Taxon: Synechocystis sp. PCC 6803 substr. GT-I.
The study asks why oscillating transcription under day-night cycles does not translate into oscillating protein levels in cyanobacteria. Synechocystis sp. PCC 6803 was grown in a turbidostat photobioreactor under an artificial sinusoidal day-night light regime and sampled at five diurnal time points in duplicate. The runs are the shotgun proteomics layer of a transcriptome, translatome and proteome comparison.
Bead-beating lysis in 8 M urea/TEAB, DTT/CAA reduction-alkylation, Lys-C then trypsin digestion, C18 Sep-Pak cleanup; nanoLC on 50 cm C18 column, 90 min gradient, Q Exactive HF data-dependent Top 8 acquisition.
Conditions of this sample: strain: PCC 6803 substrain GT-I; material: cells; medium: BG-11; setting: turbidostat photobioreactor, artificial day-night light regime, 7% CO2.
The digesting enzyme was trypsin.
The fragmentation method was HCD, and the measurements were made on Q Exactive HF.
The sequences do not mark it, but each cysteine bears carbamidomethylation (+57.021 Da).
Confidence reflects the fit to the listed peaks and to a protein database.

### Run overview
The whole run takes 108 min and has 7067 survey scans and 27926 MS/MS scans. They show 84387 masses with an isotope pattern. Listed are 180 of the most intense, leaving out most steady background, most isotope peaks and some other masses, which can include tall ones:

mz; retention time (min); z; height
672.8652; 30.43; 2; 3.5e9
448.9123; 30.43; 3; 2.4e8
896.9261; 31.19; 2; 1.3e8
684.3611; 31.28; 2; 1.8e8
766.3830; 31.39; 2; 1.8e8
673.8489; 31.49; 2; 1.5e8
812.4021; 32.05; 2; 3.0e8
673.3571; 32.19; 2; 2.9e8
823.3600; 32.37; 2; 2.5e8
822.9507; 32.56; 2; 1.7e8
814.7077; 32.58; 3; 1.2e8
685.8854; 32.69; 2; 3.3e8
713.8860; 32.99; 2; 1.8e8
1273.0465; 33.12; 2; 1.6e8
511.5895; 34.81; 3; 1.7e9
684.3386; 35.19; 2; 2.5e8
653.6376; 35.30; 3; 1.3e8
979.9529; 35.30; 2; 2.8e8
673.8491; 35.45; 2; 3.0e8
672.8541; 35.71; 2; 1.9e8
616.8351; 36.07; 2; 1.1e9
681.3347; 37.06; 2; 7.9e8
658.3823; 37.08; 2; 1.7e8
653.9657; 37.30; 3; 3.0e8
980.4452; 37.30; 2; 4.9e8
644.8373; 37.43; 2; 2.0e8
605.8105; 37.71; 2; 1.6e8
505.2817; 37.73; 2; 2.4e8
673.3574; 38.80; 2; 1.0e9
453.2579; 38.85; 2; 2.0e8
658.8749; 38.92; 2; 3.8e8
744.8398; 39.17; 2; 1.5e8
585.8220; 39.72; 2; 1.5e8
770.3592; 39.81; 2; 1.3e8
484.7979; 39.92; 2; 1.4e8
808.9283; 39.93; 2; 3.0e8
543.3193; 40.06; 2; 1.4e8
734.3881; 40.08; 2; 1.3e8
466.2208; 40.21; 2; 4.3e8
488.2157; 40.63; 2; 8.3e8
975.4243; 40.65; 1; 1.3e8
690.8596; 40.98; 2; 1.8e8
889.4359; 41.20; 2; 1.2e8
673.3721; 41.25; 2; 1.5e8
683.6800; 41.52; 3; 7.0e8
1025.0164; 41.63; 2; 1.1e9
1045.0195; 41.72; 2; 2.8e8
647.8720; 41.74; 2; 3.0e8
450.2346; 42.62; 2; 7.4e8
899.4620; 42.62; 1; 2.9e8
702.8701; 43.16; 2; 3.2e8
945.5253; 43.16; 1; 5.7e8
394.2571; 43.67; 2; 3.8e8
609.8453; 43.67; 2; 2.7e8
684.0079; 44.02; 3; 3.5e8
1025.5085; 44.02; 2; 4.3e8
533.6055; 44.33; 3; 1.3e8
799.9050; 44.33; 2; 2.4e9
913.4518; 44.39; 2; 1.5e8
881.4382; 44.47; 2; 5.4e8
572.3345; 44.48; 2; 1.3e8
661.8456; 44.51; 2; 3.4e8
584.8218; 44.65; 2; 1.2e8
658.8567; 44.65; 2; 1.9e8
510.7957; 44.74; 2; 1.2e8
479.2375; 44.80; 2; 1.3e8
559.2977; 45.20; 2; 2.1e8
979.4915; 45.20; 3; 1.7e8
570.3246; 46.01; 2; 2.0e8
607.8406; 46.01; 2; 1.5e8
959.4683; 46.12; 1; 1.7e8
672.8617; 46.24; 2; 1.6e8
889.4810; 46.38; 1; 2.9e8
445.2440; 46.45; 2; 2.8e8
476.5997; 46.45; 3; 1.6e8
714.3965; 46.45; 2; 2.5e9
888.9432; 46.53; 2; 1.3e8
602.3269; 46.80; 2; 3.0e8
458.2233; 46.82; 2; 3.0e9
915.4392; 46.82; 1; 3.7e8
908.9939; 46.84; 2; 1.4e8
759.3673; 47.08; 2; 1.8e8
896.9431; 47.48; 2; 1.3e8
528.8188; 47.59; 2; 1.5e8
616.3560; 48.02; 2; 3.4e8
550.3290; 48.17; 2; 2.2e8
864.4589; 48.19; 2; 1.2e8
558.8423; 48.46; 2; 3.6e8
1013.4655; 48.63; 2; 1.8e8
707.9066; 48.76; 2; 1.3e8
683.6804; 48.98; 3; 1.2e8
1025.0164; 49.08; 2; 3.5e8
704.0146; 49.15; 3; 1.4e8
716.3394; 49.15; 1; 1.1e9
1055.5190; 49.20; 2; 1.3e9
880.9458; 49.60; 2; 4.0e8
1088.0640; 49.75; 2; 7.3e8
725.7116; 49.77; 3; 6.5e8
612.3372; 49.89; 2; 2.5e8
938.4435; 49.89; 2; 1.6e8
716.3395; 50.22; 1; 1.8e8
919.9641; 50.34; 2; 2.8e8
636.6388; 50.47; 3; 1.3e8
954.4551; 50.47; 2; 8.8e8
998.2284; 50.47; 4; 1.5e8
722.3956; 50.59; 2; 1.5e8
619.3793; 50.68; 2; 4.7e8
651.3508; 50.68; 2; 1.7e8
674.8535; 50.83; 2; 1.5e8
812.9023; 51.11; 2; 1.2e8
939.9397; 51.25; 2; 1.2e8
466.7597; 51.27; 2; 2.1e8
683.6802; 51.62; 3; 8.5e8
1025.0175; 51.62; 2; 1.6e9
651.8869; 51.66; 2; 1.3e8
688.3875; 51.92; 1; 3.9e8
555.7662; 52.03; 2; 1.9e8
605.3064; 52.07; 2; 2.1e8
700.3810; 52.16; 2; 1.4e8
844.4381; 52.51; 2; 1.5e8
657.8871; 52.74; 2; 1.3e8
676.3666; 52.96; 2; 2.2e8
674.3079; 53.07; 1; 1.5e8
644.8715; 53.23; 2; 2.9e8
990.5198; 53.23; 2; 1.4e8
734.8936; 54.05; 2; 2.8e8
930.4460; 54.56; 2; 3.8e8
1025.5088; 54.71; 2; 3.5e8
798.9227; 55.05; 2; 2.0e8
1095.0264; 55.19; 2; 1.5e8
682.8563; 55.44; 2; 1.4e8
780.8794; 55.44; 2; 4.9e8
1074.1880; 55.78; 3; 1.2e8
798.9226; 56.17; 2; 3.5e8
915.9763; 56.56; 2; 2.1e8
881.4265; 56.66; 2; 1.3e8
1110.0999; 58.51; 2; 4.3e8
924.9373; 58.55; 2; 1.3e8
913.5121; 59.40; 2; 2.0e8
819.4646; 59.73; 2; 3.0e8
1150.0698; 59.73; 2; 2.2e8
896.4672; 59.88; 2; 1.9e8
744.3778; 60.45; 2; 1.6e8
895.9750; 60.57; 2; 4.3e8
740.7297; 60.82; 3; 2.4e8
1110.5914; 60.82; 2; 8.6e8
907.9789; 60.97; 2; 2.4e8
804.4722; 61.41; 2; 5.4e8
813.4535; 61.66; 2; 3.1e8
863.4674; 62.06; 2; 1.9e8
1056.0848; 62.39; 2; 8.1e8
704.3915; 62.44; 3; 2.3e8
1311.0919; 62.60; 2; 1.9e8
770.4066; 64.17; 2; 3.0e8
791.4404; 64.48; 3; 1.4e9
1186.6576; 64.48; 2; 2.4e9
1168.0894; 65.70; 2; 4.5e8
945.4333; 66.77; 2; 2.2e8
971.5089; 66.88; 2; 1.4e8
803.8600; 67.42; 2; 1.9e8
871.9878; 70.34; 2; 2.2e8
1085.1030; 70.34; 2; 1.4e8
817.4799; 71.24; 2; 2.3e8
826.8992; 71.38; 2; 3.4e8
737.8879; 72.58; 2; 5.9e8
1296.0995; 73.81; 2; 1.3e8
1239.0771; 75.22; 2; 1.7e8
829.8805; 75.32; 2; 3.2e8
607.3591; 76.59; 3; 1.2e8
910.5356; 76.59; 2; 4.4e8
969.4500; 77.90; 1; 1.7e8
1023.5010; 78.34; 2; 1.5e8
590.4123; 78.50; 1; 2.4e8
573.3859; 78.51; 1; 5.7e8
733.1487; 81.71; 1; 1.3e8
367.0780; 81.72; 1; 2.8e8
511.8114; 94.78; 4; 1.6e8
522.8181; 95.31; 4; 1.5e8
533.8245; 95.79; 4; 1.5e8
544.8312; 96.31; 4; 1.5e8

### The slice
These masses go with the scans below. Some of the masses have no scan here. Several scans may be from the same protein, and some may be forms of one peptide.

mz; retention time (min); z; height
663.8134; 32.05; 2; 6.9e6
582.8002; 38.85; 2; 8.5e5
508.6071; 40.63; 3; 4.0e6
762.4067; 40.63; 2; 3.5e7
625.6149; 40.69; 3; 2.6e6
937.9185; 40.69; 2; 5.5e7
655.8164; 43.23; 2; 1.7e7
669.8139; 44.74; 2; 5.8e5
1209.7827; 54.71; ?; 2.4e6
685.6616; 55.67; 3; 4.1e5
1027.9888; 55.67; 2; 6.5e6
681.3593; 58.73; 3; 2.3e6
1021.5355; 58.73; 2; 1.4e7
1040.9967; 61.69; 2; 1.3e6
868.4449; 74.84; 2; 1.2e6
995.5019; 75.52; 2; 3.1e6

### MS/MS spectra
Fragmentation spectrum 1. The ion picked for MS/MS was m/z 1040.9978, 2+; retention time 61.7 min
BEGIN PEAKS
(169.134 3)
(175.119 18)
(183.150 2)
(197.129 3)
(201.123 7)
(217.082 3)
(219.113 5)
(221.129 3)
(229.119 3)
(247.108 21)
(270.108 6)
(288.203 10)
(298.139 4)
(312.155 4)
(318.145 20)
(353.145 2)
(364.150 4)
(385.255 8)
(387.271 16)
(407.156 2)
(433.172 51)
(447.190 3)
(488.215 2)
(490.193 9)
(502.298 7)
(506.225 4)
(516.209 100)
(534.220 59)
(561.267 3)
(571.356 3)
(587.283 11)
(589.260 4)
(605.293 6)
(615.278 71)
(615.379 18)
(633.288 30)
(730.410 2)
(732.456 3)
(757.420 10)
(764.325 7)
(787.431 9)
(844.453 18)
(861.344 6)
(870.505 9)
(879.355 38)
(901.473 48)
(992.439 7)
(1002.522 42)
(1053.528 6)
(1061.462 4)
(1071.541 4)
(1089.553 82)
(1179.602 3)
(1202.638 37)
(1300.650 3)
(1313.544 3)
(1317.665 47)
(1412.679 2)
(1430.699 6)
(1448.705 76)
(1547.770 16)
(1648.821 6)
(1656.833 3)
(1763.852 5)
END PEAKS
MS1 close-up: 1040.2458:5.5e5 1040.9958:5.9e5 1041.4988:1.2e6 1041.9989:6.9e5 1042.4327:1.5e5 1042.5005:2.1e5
Candidate peptides:
- [Delta:H(2)C(2)]-YGADTVMDLSTGGGDLDVIR | 0.90
Source protein: Phosphomethylpyrimidine synthase (thiC, Q55894)
Peak annotations: y1 175.119, int TV 201.123, int DT 217.082, a2 219.113, int DL 229.119, b2 247.108, y2 288.203, b3 318.145, y3 387.271, b4 433.172, int DTVM 447.190, y4 502.298, a5 506.225, b5-H2O 516.209, b5 534.220, a6 605.293, b6-H2O 615.278, y5 615.379, b6 633.288, y6 730.410, b7 764.325, y7 787.431, y8 844.453, b8-H2O 861.344, b8 879.355, y9 901.473, b9 992.439, y10 1002.522, b10-H2O 1061.462, y11-H2O 1071.541, y11 1089.553, y12 1202.638, y13-NH3 1300.650, y13 1317.665, y14-H2O 1430.699, y14 1448.705, y15 1547.770, y16 1648.821, y17 1763.852

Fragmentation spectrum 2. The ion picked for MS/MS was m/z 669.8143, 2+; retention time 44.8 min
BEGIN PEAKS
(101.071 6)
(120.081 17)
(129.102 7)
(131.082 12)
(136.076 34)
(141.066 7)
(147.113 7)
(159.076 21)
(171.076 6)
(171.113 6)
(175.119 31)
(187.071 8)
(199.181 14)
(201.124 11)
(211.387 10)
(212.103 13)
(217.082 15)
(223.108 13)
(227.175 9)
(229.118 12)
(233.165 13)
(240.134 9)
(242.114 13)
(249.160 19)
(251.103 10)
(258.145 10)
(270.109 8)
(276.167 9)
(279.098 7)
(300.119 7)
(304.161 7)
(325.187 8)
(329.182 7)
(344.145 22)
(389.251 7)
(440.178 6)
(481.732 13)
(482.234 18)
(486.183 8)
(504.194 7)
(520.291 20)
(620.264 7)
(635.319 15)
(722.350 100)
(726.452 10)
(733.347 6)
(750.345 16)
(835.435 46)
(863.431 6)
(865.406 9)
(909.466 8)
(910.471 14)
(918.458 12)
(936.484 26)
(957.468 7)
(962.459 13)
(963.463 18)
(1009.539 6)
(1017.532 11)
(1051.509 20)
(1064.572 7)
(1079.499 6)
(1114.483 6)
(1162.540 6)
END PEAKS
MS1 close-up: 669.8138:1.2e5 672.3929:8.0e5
Candidate peptides:
- AST[Formyl]DTISDMLTR | 0.75
- [Formyl]-ASTDTISDMLTR | 0.05
- anything else | 0.20
Source protein: Small ribosomal subunit protein uS8 (rpsH, P73307)
Peak annotations (top candidate): a2 131.082, b2-H2O 141.066, b2 159.076, y1 175.119, int IS 201.124, int ST[Formyl] 217.082, b3-H2O 270.109, y2 276.167, y3 389.251, b5-H2O 486.183, b5 504.194, y4 520.291, y5 635.319, y6 722.350, y7 835.435, y8 936.484, y9 1051.509, y10-H2O 1162.540

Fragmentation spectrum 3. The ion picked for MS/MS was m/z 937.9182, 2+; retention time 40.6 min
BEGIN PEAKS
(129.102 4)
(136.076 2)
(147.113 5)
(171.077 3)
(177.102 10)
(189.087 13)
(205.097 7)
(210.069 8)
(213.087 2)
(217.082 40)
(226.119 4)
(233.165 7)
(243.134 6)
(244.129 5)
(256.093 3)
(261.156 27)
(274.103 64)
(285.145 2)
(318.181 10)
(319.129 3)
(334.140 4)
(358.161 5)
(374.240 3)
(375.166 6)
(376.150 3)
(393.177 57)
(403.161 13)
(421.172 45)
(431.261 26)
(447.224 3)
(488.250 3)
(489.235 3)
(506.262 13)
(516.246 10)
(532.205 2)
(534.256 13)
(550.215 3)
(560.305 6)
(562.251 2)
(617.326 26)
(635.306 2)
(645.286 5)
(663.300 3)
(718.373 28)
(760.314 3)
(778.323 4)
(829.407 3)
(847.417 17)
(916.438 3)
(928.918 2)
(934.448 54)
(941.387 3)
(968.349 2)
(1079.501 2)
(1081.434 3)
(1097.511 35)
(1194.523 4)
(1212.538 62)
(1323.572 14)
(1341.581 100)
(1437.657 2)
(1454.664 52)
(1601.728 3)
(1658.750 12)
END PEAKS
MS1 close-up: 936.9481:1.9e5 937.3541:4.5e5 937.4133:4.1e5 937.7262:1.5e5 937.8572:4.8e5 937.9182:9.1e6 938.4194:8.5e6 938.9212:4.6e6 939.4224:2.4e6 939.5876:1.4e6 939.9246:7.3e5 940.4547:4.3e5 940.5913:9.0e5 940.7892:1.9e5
Candidate peptides:
- SEGFIEDYSETGEGINK | 0.99
Source protein: Small ribosomal subunit protein uS8 (rpsH, P73307)
Peak annotations: y1-H2O 129.102, imm. Y 136.076, y1 147.113, int GF-CO 177.102, a2 189.087, int GF 205.097, b2 217.082, int IE 243.134, y2-NH3 244.129, b3-H2O 256.093, y2 261.156, b3 274.103, int GFI 318.181, int EGF 334.140, int IED 358.161, y3 374.240, a4 393.177, b4-H2O 403.161, b4 421.172, y4 431.261, int EGFI 447.224, a5 506.262, b5-H2O 516.246, b5 534.256, y5 560.305, y6 617.326, a6 635.306, b6-H2O 645.286, b6 663.300, y7 718.373, b7-H2O 760.314, b7 778.323, y8-H2O 829.407, y8 847.417, y9-H2O 916.438, prec-H2O(2+) 928.918, y9 934.448, b8 941.387, y10-H2O 1079.501, y10 1097.511, y11-H2O 1194.523, y11 1212.538, y12-H2O 1323.572, y12 1341.581, y13 1454.664, y14 1601.728, y15 1658.750

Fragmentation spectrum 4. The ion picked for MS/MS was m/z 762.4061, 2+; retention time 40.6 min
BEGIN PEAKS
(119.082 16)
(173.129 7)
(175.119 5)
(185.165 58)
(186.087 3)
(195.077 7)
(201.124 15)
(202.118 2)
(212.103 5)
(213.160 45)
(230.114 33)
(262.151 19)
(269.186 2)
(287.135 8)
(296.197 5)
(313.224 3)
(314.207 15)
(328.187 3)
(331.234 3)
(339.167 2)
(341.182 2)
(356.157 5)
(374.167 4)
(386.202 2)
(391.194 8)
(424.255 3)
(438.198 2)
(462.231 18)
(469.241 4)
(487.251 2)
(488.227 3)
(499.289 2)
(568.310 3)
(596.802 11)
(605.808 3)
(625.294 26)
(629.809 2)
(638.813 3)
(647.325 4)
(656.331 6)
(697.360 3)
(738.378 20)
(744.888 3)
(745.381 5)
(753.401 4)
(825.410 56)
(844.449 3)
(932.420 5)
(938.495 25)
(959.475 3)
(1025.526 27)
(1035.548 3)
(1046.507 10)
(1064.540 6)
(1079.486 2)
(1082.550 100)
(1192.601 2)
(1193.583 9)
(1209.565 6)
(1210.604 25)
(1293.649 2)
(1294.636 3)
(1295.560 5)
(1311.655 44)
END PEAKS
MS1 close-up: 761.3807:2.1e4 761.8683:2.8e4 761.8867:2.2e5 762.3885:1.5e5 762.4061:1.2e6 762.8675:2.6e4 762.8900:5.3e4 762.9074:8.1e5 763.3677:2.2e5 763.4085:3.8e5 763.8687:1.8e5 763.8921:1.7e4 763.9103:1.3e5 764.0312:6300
Candidate peptides:
- LVTQGSLSLYAESR | 0.99
Source protein: Slr0793 protein (slr0793, Q55934)
Peak annotations: int VT-CO 173.129, y1 175.119, a2 185.165, int QG 186.087, int VT 201.124, int TQ-CO 202.118, int TQ-H2O 212.103, b2 213.160, int TQ 230.114, y2 262.151, int TQG 287.135, b3-H2O 296.197, b3 314.207, y3-NH3 374.167, int VTQG 386.202, y3 391.194, b4-H2O 424.255, y4 462.231, b5 499.289, b6-H2O 568.310, y11-H2O(2+) 596.802, y11(2+) 605.808, y5 625.294, y12-H2O(2+) 647.325, y12(2+) 656.331, y6 738.378, prec-H2O(2+) 753.401, y7 825.410, y8 938.495, y9 1025.526, y10-H2O 1064.540, y10 1082.550, y11-H2O 1192.601, y11-NH3 1193.583, y11 1210.604, y12-H2O 1293.649, y12-NH3 1294.636, y12 1311.655

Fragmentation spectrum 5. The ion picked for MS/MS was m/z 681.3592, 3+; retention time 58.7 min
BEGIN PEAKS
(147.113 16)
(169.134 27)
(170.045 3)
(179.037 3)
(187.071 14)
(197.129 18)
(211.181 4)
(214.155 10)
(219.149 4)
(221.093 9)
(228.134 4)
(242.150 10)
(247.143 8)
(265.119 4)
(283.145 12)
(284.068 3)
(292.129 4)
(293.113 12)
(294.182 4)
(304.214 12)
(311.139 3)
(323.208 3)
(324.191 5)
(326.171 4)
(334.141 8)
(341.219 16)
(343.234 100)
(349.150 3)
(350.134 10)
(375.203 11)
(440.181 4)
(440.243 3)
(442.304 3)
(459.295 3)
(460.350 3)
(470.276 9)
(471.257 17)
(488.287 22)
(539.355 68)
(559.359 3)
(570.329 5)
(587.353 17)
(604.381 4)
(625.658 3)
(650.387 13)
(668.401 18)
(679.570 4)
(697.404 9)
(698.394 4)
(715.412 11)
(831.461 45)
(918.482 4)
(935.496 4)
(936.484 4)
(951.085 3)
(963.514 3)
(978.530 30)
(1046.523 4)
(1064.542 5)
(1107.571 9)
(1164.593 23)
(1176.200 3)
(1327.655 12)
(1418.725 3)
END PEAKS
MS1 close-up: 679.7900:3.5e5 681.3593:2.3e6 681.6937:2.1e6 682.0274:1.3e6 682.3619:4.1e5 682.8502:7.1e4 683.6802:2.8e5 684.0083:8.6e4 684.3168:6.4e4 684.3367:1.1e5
Candidate peptides:
- QLVFVQYGEFYEPVPVK | 0.99
Source protein: Slr0793 protein (slr0793, Q55934)
Peak annotations: y1 147.113, int PV-CO 169.134, int GE 187.071, int PV 197.129, a2 214.155, int VF-CO 219.149, int YG 221.093, int VQ 228.134, b2 242.150, int VF 247.143, int YE-CO 265.119, int FY-CO 283.145, int QY 292.129, int YE 293.113, int PVP 294.182, int FY 311.139, b3-H2O 323.208, b3-NH3 324.191, int EPV 326.171, int GEF 334.141, b3 341.219, y3 343.234, int QYG 349.150, int YGE 350.134, int FVQ 375.203, int EFY 440.181, y4 442.304, int LVFV 459.295, b4-H2O 470.276, b4-NH3 471.257, b4 488.287, y5 539.355, a5 559.359, b5-NH3 570.329, b5 587.353, y6-H2O 650.387, y6 668.401, b6-H2O 697.404, b6-NH3 698.394, b6 715.412, y7 831.461, b8 935.496, y8 978.530, b9-H2O 1046.523, b9 1064.542, y9 1107.571, y10 1164.593, y11 1327.655

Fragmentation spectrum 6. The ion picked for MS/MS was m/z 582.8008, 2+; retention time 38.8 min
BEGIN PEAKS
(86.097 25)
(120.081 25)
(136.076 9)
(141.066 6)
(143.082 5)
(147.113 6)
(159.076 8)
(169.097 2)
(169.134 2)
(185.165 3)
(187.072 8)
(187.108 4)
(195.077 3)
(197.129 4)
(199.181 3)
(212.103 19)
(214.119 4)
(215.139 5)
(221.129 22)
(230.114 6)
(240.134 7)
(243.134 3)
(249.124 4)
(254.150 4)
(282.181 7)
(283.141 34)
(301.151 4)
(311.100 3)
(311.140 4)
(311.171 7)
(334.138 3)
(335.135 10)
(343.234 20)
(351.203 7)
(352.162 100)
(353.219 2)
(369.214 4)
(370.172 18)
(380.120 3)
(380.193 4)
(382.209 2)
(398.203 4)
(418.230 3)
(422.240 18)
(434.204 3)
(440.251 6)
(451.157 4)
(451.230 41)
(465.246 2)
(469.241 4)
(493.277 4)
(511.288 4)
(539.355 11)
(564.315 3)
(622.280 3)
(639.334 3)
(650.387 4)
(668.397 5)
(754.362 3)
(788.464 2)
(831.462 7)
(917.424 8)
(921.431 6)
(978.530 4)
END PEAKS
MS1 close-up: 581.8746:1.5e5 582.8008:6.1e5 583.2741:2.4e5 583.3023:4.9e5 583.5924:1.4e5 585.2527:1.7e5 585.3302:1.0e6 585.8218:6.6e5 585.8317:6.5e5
Relative to scan 5, the neutral mass is about 877.47 Da lighter. Recurring here: scan 5's y1, y3, y5, y6, y7 and y8. Moved by the same mass: that scan's b9 to 187.072 (b2 here).
Candidate peptides:
- GEFYEPVPVK | 0.90
Source protein: Slr0793 protein (slr0793, Q55934)
Peak annotations: imm. F 120.081, imm. Y 136.076, y1 147.113, a2 159.076, b2 187.072, b3 334.138, y3 343.234, y5 539.355, y6-H2O 650.387, y6 668.397, y7 831.462, y8 978.530

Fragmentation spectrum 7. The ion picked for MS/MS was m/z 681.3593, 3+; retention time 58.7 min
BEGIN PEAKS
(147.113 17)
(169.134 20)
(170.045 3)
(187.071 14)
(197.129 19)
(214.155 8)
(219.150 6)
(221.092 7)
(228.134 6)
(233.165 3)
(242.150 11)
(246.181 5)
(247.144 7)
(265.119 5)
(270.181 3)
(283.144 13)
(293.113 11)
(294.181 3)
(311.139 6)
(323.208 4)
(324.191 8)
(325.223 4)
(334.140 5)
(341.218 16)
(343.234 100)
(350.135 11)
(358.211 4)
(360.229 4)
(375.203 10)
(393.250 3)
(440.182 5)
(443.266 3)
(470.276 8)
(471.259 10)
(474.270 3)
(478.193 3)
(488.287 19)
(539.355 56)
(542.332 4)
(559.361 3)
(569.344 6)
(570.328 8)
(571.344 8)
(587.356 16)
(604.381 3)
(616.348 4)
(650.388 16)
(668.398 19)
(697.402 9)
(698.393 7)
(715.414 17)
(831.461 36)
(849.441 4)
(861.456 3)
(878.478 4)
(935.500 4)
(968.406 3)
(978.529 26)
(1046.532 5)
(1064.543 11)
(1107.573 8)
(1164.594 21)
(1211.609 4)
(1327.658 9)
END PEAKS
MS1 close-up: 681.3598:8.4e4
The same precursor as scan 5 and at about the same time. Shared peaks include scan 5's y3, y5, y6, y7, y8, y9, y10 and y11.
Candidate peptides:
- QLVFVQYGEFYEPVPVK | 0.99
Source protein: Slr0793 protein (slr0793, Q55934)
Peak annotations: y1 147.113, int PV-CO 169.134, int GE 187.071, int PV 197.129, a2 214.155, int VF-CO 219.150, int YG 221.092, int VQ 228.134, b2 242.150, y2 246.181, int VF 247.144, int YE-CO 265.119, y5(2+) 270.181, int FY-CO 283.144, int YE 293.113, int PVP 294.181, int FY 311.139, b3-H2O 323.208, b3-NH3 324.191, y3-H2O 325.223, int GEF 334.140, b3 341.218, y3 343.234, int YGE 350.135, int LVF 360.229, int FVQ 375.203, int PVPV 393.250, int EFY 440.182, b4-H2O 470.276, b4-NH3 471.259, int VFVQ 474.270, int QYGE 478.193, b4 488.287, y5 539.355, a5 559.361, b5-H2O 569.344, b5-NH3 570.328, b5 587.356, y6-H2O 650.388, y6 668.398, b6-H2O 697.402, b6-NH3 698.393, b6 715.414, y7 831.461, b7-NH3 861.456, b7 878.478, b8 935.500, y8 978.529, b9-H2O 1046.532, b9 1064.543, y9 1107.573, y10 1164.594, b10 1211.609, y11 1327.658

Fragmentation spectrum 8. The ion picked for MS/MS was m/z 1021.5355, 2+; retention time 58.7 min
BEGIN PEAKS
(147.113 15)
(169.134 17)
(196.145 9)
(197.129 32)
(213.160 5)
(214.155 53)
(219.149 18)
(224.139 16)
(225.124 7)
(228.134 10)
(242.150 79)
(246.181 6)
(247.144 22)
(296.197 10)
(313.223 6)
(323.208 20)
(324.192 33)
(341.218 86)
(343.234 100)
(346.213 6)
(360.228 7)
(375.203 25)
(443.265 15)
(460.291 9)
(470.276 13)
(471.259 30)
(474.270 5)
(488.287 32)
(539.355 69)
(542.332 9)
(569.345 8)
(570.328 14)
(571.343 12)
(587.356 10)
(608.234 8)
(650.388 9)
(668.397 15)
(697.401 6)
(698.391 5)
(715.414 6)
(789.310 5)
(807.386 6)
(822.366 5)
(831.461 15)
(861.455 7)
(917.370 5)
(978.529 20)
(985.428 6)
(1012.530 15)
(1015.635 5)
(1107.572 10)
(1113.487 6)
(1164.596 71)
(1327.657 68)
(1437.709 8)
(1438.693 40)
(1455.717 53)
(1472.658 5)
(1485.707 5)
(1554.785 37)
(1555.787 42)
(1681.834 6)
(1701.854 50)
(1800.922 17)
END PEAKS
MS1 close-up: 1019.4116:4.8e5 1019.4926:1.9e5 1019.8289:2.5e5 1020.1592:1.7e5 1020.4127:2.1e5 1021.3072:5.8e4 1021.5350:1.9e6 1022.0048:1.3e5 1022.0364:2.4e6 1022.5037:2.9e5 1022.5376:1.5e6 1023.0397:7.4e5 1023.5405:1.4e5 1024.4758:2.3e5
The same neutral mass as scan 7, at another charge and at about the same time. Recurring here: that scan's y3, y5, y6, y7, y8, y9, y10 and y11.
Candidate peptides:
- QLVFVQYGEFYEPVPVK | 0.99
Source protein: Slr0793 protein (slr0793, Q55934)
Peak annotations: y1 147.113, int PV-CO 169.134, int PV 197.129, int LV 213.160, a2 214.155, int VF-CO 219.149, b2-H2O 224.139, b2-NH3 225.124, int VQ 228.134, b2 242.150, y2 246.181, int VF 247.144, int VPV 296.197, a3 313.223, b3-H2O 323.208, b3-NH3 324.192, b3 341.218, y3 343.234, int VFV 346.213, int LVF 360.228, int FVQ 375.203, a4 460.291, b4-H2O 470.276, b4-NH3 471.259, int VFVQ 474.270, b4 488.287, y5 539.355, b5-H2O 569.345, b5-NH3 570.328, b5 587.356, y6-H2O 650.388, y6 668.397, b6-H2O 697.401, b6-NH3 698.391, b6 715.414, y7 831.461, b7-NH3 861.455, y8 978.529, prec-H2O(2+) 1012.530, y9 1107.572, y10 1164.596, y11 1327.657, y12-H2O 1437.709, y12-NH3 1438.693, y12 1455.717, b12-H2O 1485.707, y13 1554.785, y13+i 1555.787, b14-H2O 1681.834, y14 1701.854, y15 1800.922

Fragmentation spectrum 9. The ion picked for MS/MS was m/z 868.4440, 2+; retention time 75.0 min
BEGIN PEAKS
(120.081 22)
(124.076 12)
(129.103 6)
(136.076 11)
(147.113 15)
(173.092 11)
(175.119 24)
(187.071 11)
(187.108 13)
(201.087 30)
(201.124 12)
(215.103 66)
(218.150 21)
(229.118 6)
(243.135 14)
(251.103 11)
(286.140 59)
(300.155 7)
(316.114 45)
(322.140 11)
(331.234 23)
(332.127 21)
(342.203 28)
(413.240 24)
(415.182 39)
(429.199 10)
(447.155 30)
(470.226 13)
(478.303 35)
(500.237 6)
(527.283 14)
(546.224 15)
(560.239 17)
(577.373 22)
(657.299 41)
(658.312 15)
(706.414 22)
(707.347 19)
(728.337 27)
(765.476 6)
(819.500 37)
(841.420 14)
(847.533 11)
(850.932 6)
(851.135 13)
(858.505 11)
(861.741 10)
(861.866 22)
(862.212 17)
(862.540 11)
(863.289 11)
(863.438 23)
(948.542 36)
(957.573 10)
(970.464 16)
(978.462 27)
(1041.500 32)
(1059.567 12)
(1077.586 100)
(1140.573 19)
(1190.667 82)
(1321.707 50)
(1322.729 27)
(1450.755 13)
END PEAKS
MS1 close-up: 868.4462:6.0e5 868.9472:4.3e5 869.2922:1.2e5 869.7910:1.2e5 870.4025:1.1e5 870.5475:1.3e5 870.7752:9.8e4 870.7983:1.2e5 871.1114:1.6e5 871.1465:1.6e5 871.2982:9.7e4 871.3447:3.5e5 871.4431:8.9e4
Candidate peptides:
- VDAEMLEELEVFLAK | 0.99
Source protein: Phosphomethylpyrimidine synthase (thiC, Q55894)
Peak annotations: imm. F 120.081, y1-H2O 129.103, y1 147.113, int AE-CO 173.092, int DA 187.071, a2 187.108, int AE 201.087, y2-NH3 201.124, b2 215.103, y2 218.150, int EV 229.118, int LE 243.135, b3 286.140, int DAE 316.114, y3 331.234, int AEM 332.127, int LEV 342.203, b4 415.182, int DAEM 447.155, y4 478.303, b5 546.224, y5 577.373, y6 706.414, y7 819.500, y8 948.542, y9-H2O 1059.567, y9 1077.586, y10 1190.667, y11 1321.707, y12 1450.755

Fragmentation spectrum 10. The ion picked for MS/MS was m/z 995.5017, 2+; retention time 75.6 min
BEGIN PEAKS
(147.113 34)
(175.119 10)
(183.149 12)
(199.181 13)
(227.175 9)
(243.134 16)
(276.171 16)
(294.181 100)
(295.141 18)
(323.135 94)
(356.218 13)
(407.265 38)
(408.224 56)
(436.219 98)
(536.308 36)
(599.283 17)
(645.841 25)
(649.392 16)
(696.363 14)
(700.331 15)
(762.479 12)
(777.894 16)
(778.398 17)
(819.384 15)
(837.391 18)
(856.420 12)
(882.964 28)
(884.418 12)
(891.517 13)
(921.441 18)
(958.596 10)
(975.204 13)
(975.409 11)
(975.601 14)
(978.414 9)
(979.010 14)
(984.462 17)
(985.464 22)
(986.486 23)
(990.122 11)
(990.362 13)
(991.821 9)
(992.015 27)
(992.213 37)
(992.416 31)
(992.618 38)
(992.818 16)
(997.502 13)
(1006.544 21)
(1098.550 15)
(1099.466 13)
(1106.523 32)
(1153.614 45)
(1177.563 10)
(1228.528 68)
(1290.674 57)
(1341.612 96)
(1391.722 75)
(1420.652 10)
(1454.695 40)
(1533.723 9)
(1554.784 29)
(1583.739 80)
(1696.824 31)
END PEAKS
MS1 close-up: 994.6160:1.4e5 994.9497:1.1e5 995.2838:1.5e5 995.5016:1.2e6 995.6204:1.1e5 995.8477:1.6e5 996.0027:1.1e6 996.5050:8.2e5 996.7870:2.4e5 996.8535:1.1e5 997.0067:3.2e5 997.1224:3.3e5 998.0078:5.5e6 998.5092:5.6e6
Candidate peptides:
- [Gln->pyro-Glu]-QNPLYTHFDEIIEIFK | 0.99
Source protein: Phosphomethylpyrimidine synthase (thiC, Q55894)
Peak annotations: y1 147.113, int II-CO 199.181, int II 227.175, int EI 243.134, y2-H2O 276.171, y2 294.181, a3 295.141, b3 323.135, int EII 356.218, y3 407.265, a4 408.224, b4 436.219, y4 536.308, b5 599.283, y10(2+) 645.841, y5 649.392, y11(2+) 696.363, b6 700.331, y6 762.479, y12(2+) 777.894, y12(2+)+i 778.398, b7-H2O 819.384, b7 837.391, y14(2+) 882.964, y7 891.517, b8 984.462, y8 1006.544, y9 1153.614, b10 1228.528, y10 1290.674, b11 1341.612, y11 1391.722, b12 1454.695, y12 1554.784, b13 1583.739, b14 1696.824

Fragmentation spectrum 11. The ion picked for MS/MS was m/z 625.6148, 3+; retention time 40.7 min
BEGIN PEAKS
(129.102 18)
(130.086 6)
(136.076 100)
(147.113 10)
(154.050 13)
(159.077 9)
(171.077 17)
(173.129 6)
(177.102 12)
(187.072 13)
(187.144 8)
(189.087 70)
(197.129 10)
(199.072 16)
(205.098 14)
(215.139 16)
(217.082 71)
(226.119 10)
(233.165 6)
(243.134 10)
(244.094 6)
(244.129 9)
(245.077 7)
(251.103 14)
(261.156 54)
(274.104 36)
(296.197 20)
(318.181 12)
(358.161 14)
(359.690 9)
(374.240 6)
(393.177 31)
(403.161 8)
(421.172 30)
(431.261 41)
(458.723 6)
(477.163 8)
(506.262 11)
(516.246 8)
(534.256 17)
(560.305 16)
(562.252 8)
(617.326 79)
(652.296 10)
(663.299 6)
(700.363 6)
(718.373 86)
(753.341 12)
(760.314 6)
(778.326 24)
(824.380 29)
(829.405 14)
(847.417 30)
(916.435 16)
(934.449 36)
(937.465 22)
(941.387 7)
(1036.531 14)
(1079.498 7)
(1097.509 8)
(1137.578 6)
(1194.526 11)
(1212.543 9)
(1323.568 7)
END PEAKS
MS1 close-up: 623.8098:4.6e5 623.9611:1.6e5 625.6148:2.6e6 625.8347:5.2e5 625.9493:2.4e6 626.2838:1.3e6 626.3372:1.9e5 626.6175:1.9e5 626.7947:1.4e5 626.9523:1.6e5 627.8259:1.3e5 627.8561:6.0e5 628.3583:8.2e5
The same neutral mass as scan 3, in a different charge state and at about the same time. Recurring here: scan 3's y4, y5, y6, y7, y8, y9, y10 and y11.
Candidate peptides:
- SEGFIEDYSETGEGINK | 0.99
Source protein: Small ribosomal subunit protein uS8 (rpsH, P73307)
Peak annotations: y1-H2O 129.102, y1-NH3 130.086, imm. Y 136.076, y1 147.113, int TG 159.077, int GF-CO 177.102, int EG 187.072, a2 189.087, b2-H2O 199.072, int GF 205.098, int IE-CO 215.139, b2 217.082, int IE 243.134, int GEG 244.094, y2-NH3 244.129, int ED 245.077, int YS 251.103, y2 261.156, b3 274.104, int GFI 318.181, int IED 358.161, y7(2+) 359.690, y3 374.240, a4 393.177, b4-H2O 403.161, b4 421.172, y4 431.261, y9-H2O(2+) 458.723, a5 506.262, b5-H2O 516.246, b5 534.256, y5 560.305, y6 617.326, b6 663.299, y7-H2O 700.363, y7 718.373, b7-H2O 760.314, b7 778.326, y8-H2O 829.405, y8 847.417, y9-H2O 916.435, y9 934.449, b8 941.387, y10-H2O 1079.498, y10 1097.509, y11-H2O 1194.526, y11 1212.543, y12-H2O 1323.568

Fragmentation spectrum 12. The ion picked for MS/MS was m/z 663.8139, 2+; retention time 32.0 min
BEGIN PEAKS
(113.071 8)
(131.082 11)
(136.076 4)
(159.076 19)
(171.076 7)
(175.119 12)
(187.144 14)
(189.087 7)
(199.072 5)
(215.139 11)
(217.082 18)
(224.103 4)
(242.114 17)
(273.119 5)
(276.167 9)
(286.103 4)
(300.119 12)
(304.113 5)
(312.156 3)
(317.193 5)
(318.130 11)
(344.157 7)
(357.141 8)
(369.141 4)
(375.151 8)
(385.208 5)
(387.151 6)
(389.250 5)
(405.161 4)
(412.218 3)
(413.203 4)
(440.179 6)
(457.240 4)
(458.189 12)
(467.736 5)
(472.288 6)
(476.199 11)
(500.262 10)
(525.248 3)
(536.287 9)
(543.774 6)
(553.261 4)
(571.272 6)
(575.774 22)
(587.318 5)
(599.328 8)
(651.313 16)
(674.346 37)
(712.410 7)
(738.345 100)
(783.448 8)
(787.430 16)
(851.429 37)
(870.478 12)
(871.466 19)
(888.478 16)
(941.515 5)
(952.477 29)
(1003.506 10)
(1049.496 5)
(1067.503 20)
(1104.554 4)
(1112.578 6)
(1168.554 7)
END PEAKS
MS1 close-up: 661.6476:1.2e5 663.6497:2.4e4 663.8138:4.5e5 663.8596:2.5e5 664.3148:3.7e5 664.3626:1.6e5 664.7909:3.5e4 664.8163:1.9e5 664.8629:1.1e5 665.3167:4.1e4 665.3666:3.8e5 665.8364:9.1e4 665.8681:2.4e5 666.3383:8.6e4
Candidate peptides:
- ASTDTISDM[Oxidation]LTR | 0.99
Source protein: Small ribosomal subunit protein uS8 (rpsH, P73307)
Peak annotations: a2 131.082, b2 159.076, int ST-H2O 171.076, y1 175.119, int TI-CO 187.144, int ST 189.087, int TD-H2O 199.072, int TI 215.139, int TD 217.082, b3-H2O 242.114, y2 276.167, int STD-H2O 286.103, int TDT-H2O 300.119, int STD 304.113, int TDT 318.130, b4-H2O 357.141, b4 375.151, y3 389.250, int STDT 405.161, b5-H2O 458.189, y8-H2O(2+) 467.736, y4-CH4SO 472.288, b5 476.199, y9-H2O(2+) 525.248, y4 536.287, b6-H2O 571.272, y10-H2O(2+) 575.774, y5-CH4SO 587.318, y5 651.313, y6-CH4SO 674.346, y6 738.345, y7-CH4SO 787.430, y7 851.429, y8-CH4SO 888.478, y8 952.477, y9-CH4SO 1003.506, y9-H2O 1049.496, y9 1067.503, y10-CH4SO 1104.554, y10 1168.554

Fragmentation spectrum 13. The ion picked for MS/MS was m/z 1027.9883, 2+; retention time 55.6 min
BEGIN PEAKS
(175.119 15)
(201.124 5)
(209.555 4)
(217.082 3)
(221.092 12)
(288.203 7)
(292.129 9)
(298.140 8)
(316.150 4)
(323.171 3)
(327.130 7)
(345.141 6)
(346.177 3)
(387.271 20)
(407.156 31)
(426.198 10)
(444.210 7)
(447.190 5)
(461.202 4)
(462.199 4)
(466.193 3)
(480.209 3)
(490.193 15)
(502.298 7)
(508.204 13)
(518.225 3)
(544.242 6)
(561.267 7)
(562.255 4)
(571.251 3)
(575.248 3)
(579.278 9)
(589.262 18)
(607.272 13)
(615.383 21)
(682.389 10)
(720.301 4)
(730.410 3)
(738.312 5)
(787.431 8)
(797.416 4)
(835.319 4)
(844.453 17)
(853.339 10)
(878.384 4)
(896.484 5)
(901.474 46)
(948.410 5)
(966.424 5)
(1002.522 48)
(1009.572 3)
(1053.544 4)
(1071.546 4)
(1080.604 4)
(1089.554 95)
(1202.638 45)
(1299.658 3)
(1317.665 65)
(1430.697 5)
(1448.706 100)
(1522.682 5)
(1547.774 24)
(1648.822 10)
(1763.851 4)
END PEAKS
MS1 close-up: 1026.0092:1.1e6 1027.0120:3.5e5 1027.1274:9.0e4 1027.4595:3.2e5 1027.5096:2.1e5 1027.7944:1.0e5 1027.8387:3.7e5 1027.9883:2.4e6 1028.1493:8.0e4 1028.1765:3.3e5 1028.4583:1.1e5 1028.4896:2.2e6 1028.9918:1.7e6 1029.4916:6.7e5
Compared with scan 1, the neutral mass is about 26.02 Da lighter. Shared peaks include scan 1's y10, y11, y12, y13, y14, y15, y16 and y17. Moved by the same mass: that scan's b2 to 221.092, b3 to 292.129, b4 to 407.156, b5 to 508.204, b6 to 607.272.
Candidate peptides:
- YGADTVMDLSTGGGDLDVIR | 0.99
Source protein: Phosphomethylpyrimidine synthase (thiC, Q55894)
Peak annotations: y1 175.119, int TV 201.124, int DT 217.082, b2 221.092, y2 288.203, b3 292.129, int DTV-H2O 298.140, int DTV 316.150, int GADT 345.141, y3 387.271, b4 407.156, int DTVM 447.190, a5 480.209, b5-H2O 490.193, y4 502.298, b5 508.204, a6 579.278, b6-H2O 589.262, b6 607.272, y5 615.383, b7-H2O 720.301, y6 730.410, b7 738.312, y7 787.431, y8 844.453, b8 853.339, y9 901.474, b9-H2O 948.410, b9 966.424, y10 1002.522, y11-H2O 1071.546, y11 1089.554, y12 1202.638, y13-H2O 1299.658, y13 1317.665, y14-H2O 1430.697, y14 1448.706, y15 1547.774, y16 1648.822, y17 1763.851

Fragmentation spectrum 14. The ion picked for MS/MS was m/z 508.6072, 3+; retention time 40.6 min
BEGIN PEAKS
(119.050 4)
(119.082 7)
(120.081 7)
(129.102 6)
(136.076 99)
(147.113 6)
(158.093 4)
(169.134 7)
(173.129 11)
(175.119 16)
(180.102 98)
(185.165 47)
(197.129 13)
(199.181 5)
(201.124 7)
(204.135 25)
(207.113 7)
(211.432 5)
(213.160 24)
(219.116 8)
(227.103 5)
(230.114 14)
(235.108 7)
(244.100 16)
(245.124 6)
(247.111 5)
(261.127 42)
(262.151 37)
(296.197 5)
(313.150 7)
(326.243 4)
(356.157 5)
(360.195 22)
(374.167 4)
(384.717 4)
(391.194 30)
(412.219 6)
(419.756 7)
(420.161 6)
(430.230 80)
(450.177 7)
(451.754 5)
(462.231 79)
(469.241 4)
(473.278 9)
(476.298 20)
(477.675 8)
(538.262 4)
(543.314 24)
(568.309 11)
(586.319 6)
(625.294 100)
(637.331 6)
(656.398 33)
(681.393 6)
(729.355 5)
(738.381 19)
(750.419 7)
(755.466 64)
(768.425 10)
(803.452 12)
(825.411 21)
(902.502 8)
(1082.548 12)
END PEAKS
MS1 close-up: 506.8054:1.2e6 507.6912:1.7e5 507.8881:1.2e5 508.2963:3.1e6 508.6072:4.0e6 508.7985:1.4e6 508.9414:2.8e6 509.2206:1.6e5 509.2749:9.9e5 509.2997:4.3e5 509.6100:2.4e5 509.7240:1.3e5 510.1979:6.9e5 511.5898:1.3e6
Same neutral mass as scan 4, in a different charge state and at about the same time. Shared peaks include scan 4's y1, y2, y3, y4, y5, y6, y7 and y10.
Candidate peptides:
- LVTQGSLSLYAESR | 0.99
Source protein: Slr0793 protein (slr0793, Q55934)
Peak annotations: imm. Y 136.076, y1-NH3 158.093, int VT-CO 173.129, y1 175.119, a2 185.165, int VT 201.124, int YA-CO 207.113, b2 213.160, int TQ 230.114, int YA 235.108, y2-NH3 245.124, y2 262.151, b3-H2O 296.197, y5(2+) 313.150, y3-NH3 374.167, y3 391.194, y4 462.231, b6-H2O 568.309, b6 586.319, y5 625.294, b7-H2O 681.393, y6 738.381, b8-H2O 768.425, y7 825.411, y10 1082.548

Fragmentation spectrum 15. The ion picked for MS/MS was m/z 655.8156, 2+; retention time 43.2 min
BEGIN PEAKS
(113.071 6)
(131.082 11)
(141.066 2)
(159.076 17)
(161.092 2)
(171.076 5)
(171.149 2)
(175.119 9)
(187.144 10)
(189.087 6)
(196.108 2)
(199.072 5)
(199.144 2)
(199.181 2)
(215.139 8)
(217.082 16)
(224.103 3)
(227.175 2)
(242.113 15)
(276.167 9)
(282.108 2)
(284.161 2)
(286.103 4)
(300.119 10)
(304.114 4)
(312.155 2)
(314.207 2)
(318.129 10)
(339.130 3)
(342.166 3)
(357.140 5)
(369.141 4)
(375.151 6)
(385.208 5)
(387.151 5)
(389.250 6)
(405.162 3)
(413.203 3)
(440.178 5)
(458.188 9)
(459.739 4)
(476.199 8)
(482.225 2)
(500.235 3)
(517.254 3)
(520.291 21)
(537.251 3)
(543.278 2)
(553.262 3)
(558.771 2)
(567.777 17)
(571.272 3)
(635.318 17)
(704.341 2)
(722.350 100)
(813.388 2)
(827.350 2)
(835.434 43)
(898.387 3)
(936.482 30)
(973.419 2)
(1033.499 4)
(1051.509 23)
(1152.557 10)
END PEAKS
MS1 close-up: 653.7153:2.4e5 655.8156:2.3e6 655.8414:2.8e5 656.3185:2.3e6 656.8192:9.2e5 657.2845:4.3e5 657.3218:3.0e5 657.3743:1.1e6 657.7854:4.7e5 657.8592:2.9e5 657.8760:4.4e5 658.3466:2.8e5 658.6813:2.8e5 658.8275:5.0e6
Against scan 12, the neutral mass is about 16.00 Da lighter. Recurring here: that scan's b2, b4, b5, y1, y2 and y3. Shifted by that mass: that scan's y4 to 520.291, y5 to 635.318, y6 to 722.350, y7 to 835.434, y8 to 936.482.
Candidate peptides:
- ASTDTISDMLTR | 0.99
Source protein: Small ribosomal subunit protein uS8 (rpsH, P73307)
Peak annotations: a2 131.082, b2-H2O 141.066, b2 159.076, int ST-CO 161.092, int ST-H2O 171.076, y1 175.119, int TI-CO 187.144, int ST 189.087, int TD-H2O 199.072, int TI 215.139, int TD 217.082, b3-H2O 242.113, y2 276.167, int STD-H2O 286.103, int TDT-H2O 300.119, int STD 304.114, int TDT 318.129, b4-H2O 357.140, b4 375.151, y3 389.250, int STDT 405.162, b5-H2O 458.188, y8-H2O(2+) 459.739, b5 476.199, y9-H2O(2+) 517.254, y4 520.291, y10-H2O(2+) 567.777, b6-H2O 571.272, y5 635.318, y6-H2O 704.341, y6 722.350, y7 835.434, y8 936.482, y9-H2O 1033.499, y9 1051.509, y10 1152.557

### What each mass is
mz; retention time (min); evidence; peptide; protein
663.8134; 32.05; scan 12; ASTDTISDM[Oxidation]LTR; rpsH
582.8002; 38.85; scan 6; GEFYEPVPVK; Slr0793 protein (Q55934)
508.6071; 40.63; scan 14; LVTQGSLSLYAESR; Slr0793 protein (Q55934)
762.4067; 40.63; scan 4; LVTQGSLSLYAESR; Slr0793 protein (Q55934)
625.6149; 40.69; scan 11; SEGFIEDYSETGEGINK; rpsH
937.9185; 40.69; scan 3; SEGFIEDYSETGEGINK; rpsH
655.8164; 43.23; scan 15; ASTDTISDMLTR; rpsH
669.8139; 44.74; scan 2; AST[Formyl]DTISDMLTR (site uncertain); rpsH
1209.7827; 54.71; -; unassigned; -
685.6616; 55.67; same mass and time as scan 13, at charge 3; YGADTVMDLSTGGGDLDVIR; thiC
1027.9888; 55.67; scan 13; YGADTVMDLSTGGGDLDVIR; thiC
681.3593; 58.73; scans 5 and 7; QLVFVQYGEFYEPVPVK; Slr0793 protein (Q55934)
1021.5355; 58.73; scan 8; QLVFVQYGEFYEPVPVK; Slr0793 protein (Q55934)
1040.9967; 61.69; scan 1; [Delta:H(2)C(2)]-YGADTVMDLSTGGGDLDVIR; thiC
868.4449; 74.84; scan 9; VDAEMLEELEVFLAK; thiC
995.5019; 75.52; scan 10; [Gln->pyro-Glu]-QNPLYTHFDEIIEIFK; thiC

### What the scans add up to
- Scans 1, 9, 10 and 13: 3 peptides of Phosphomethylpyrimidine synthase (thiC, Q55894). These scans cover residues 103-122, 211-226 and 437-451 of its 459 residues.
- Scans 2, 3, 11, 12 and 15: 2 peptides of Small ribosomal subunit protein uS8 (rpsH, P73307). These scans cover residues 2-13 and 42-58 of its 133 residues.
- Scans 4, 5, 6, 7, 8 and 14: 3 peptides of Slr0793 protein (slr0793, Q55934). These scans cover residues 84-100 and 121-134 of its 215 residues.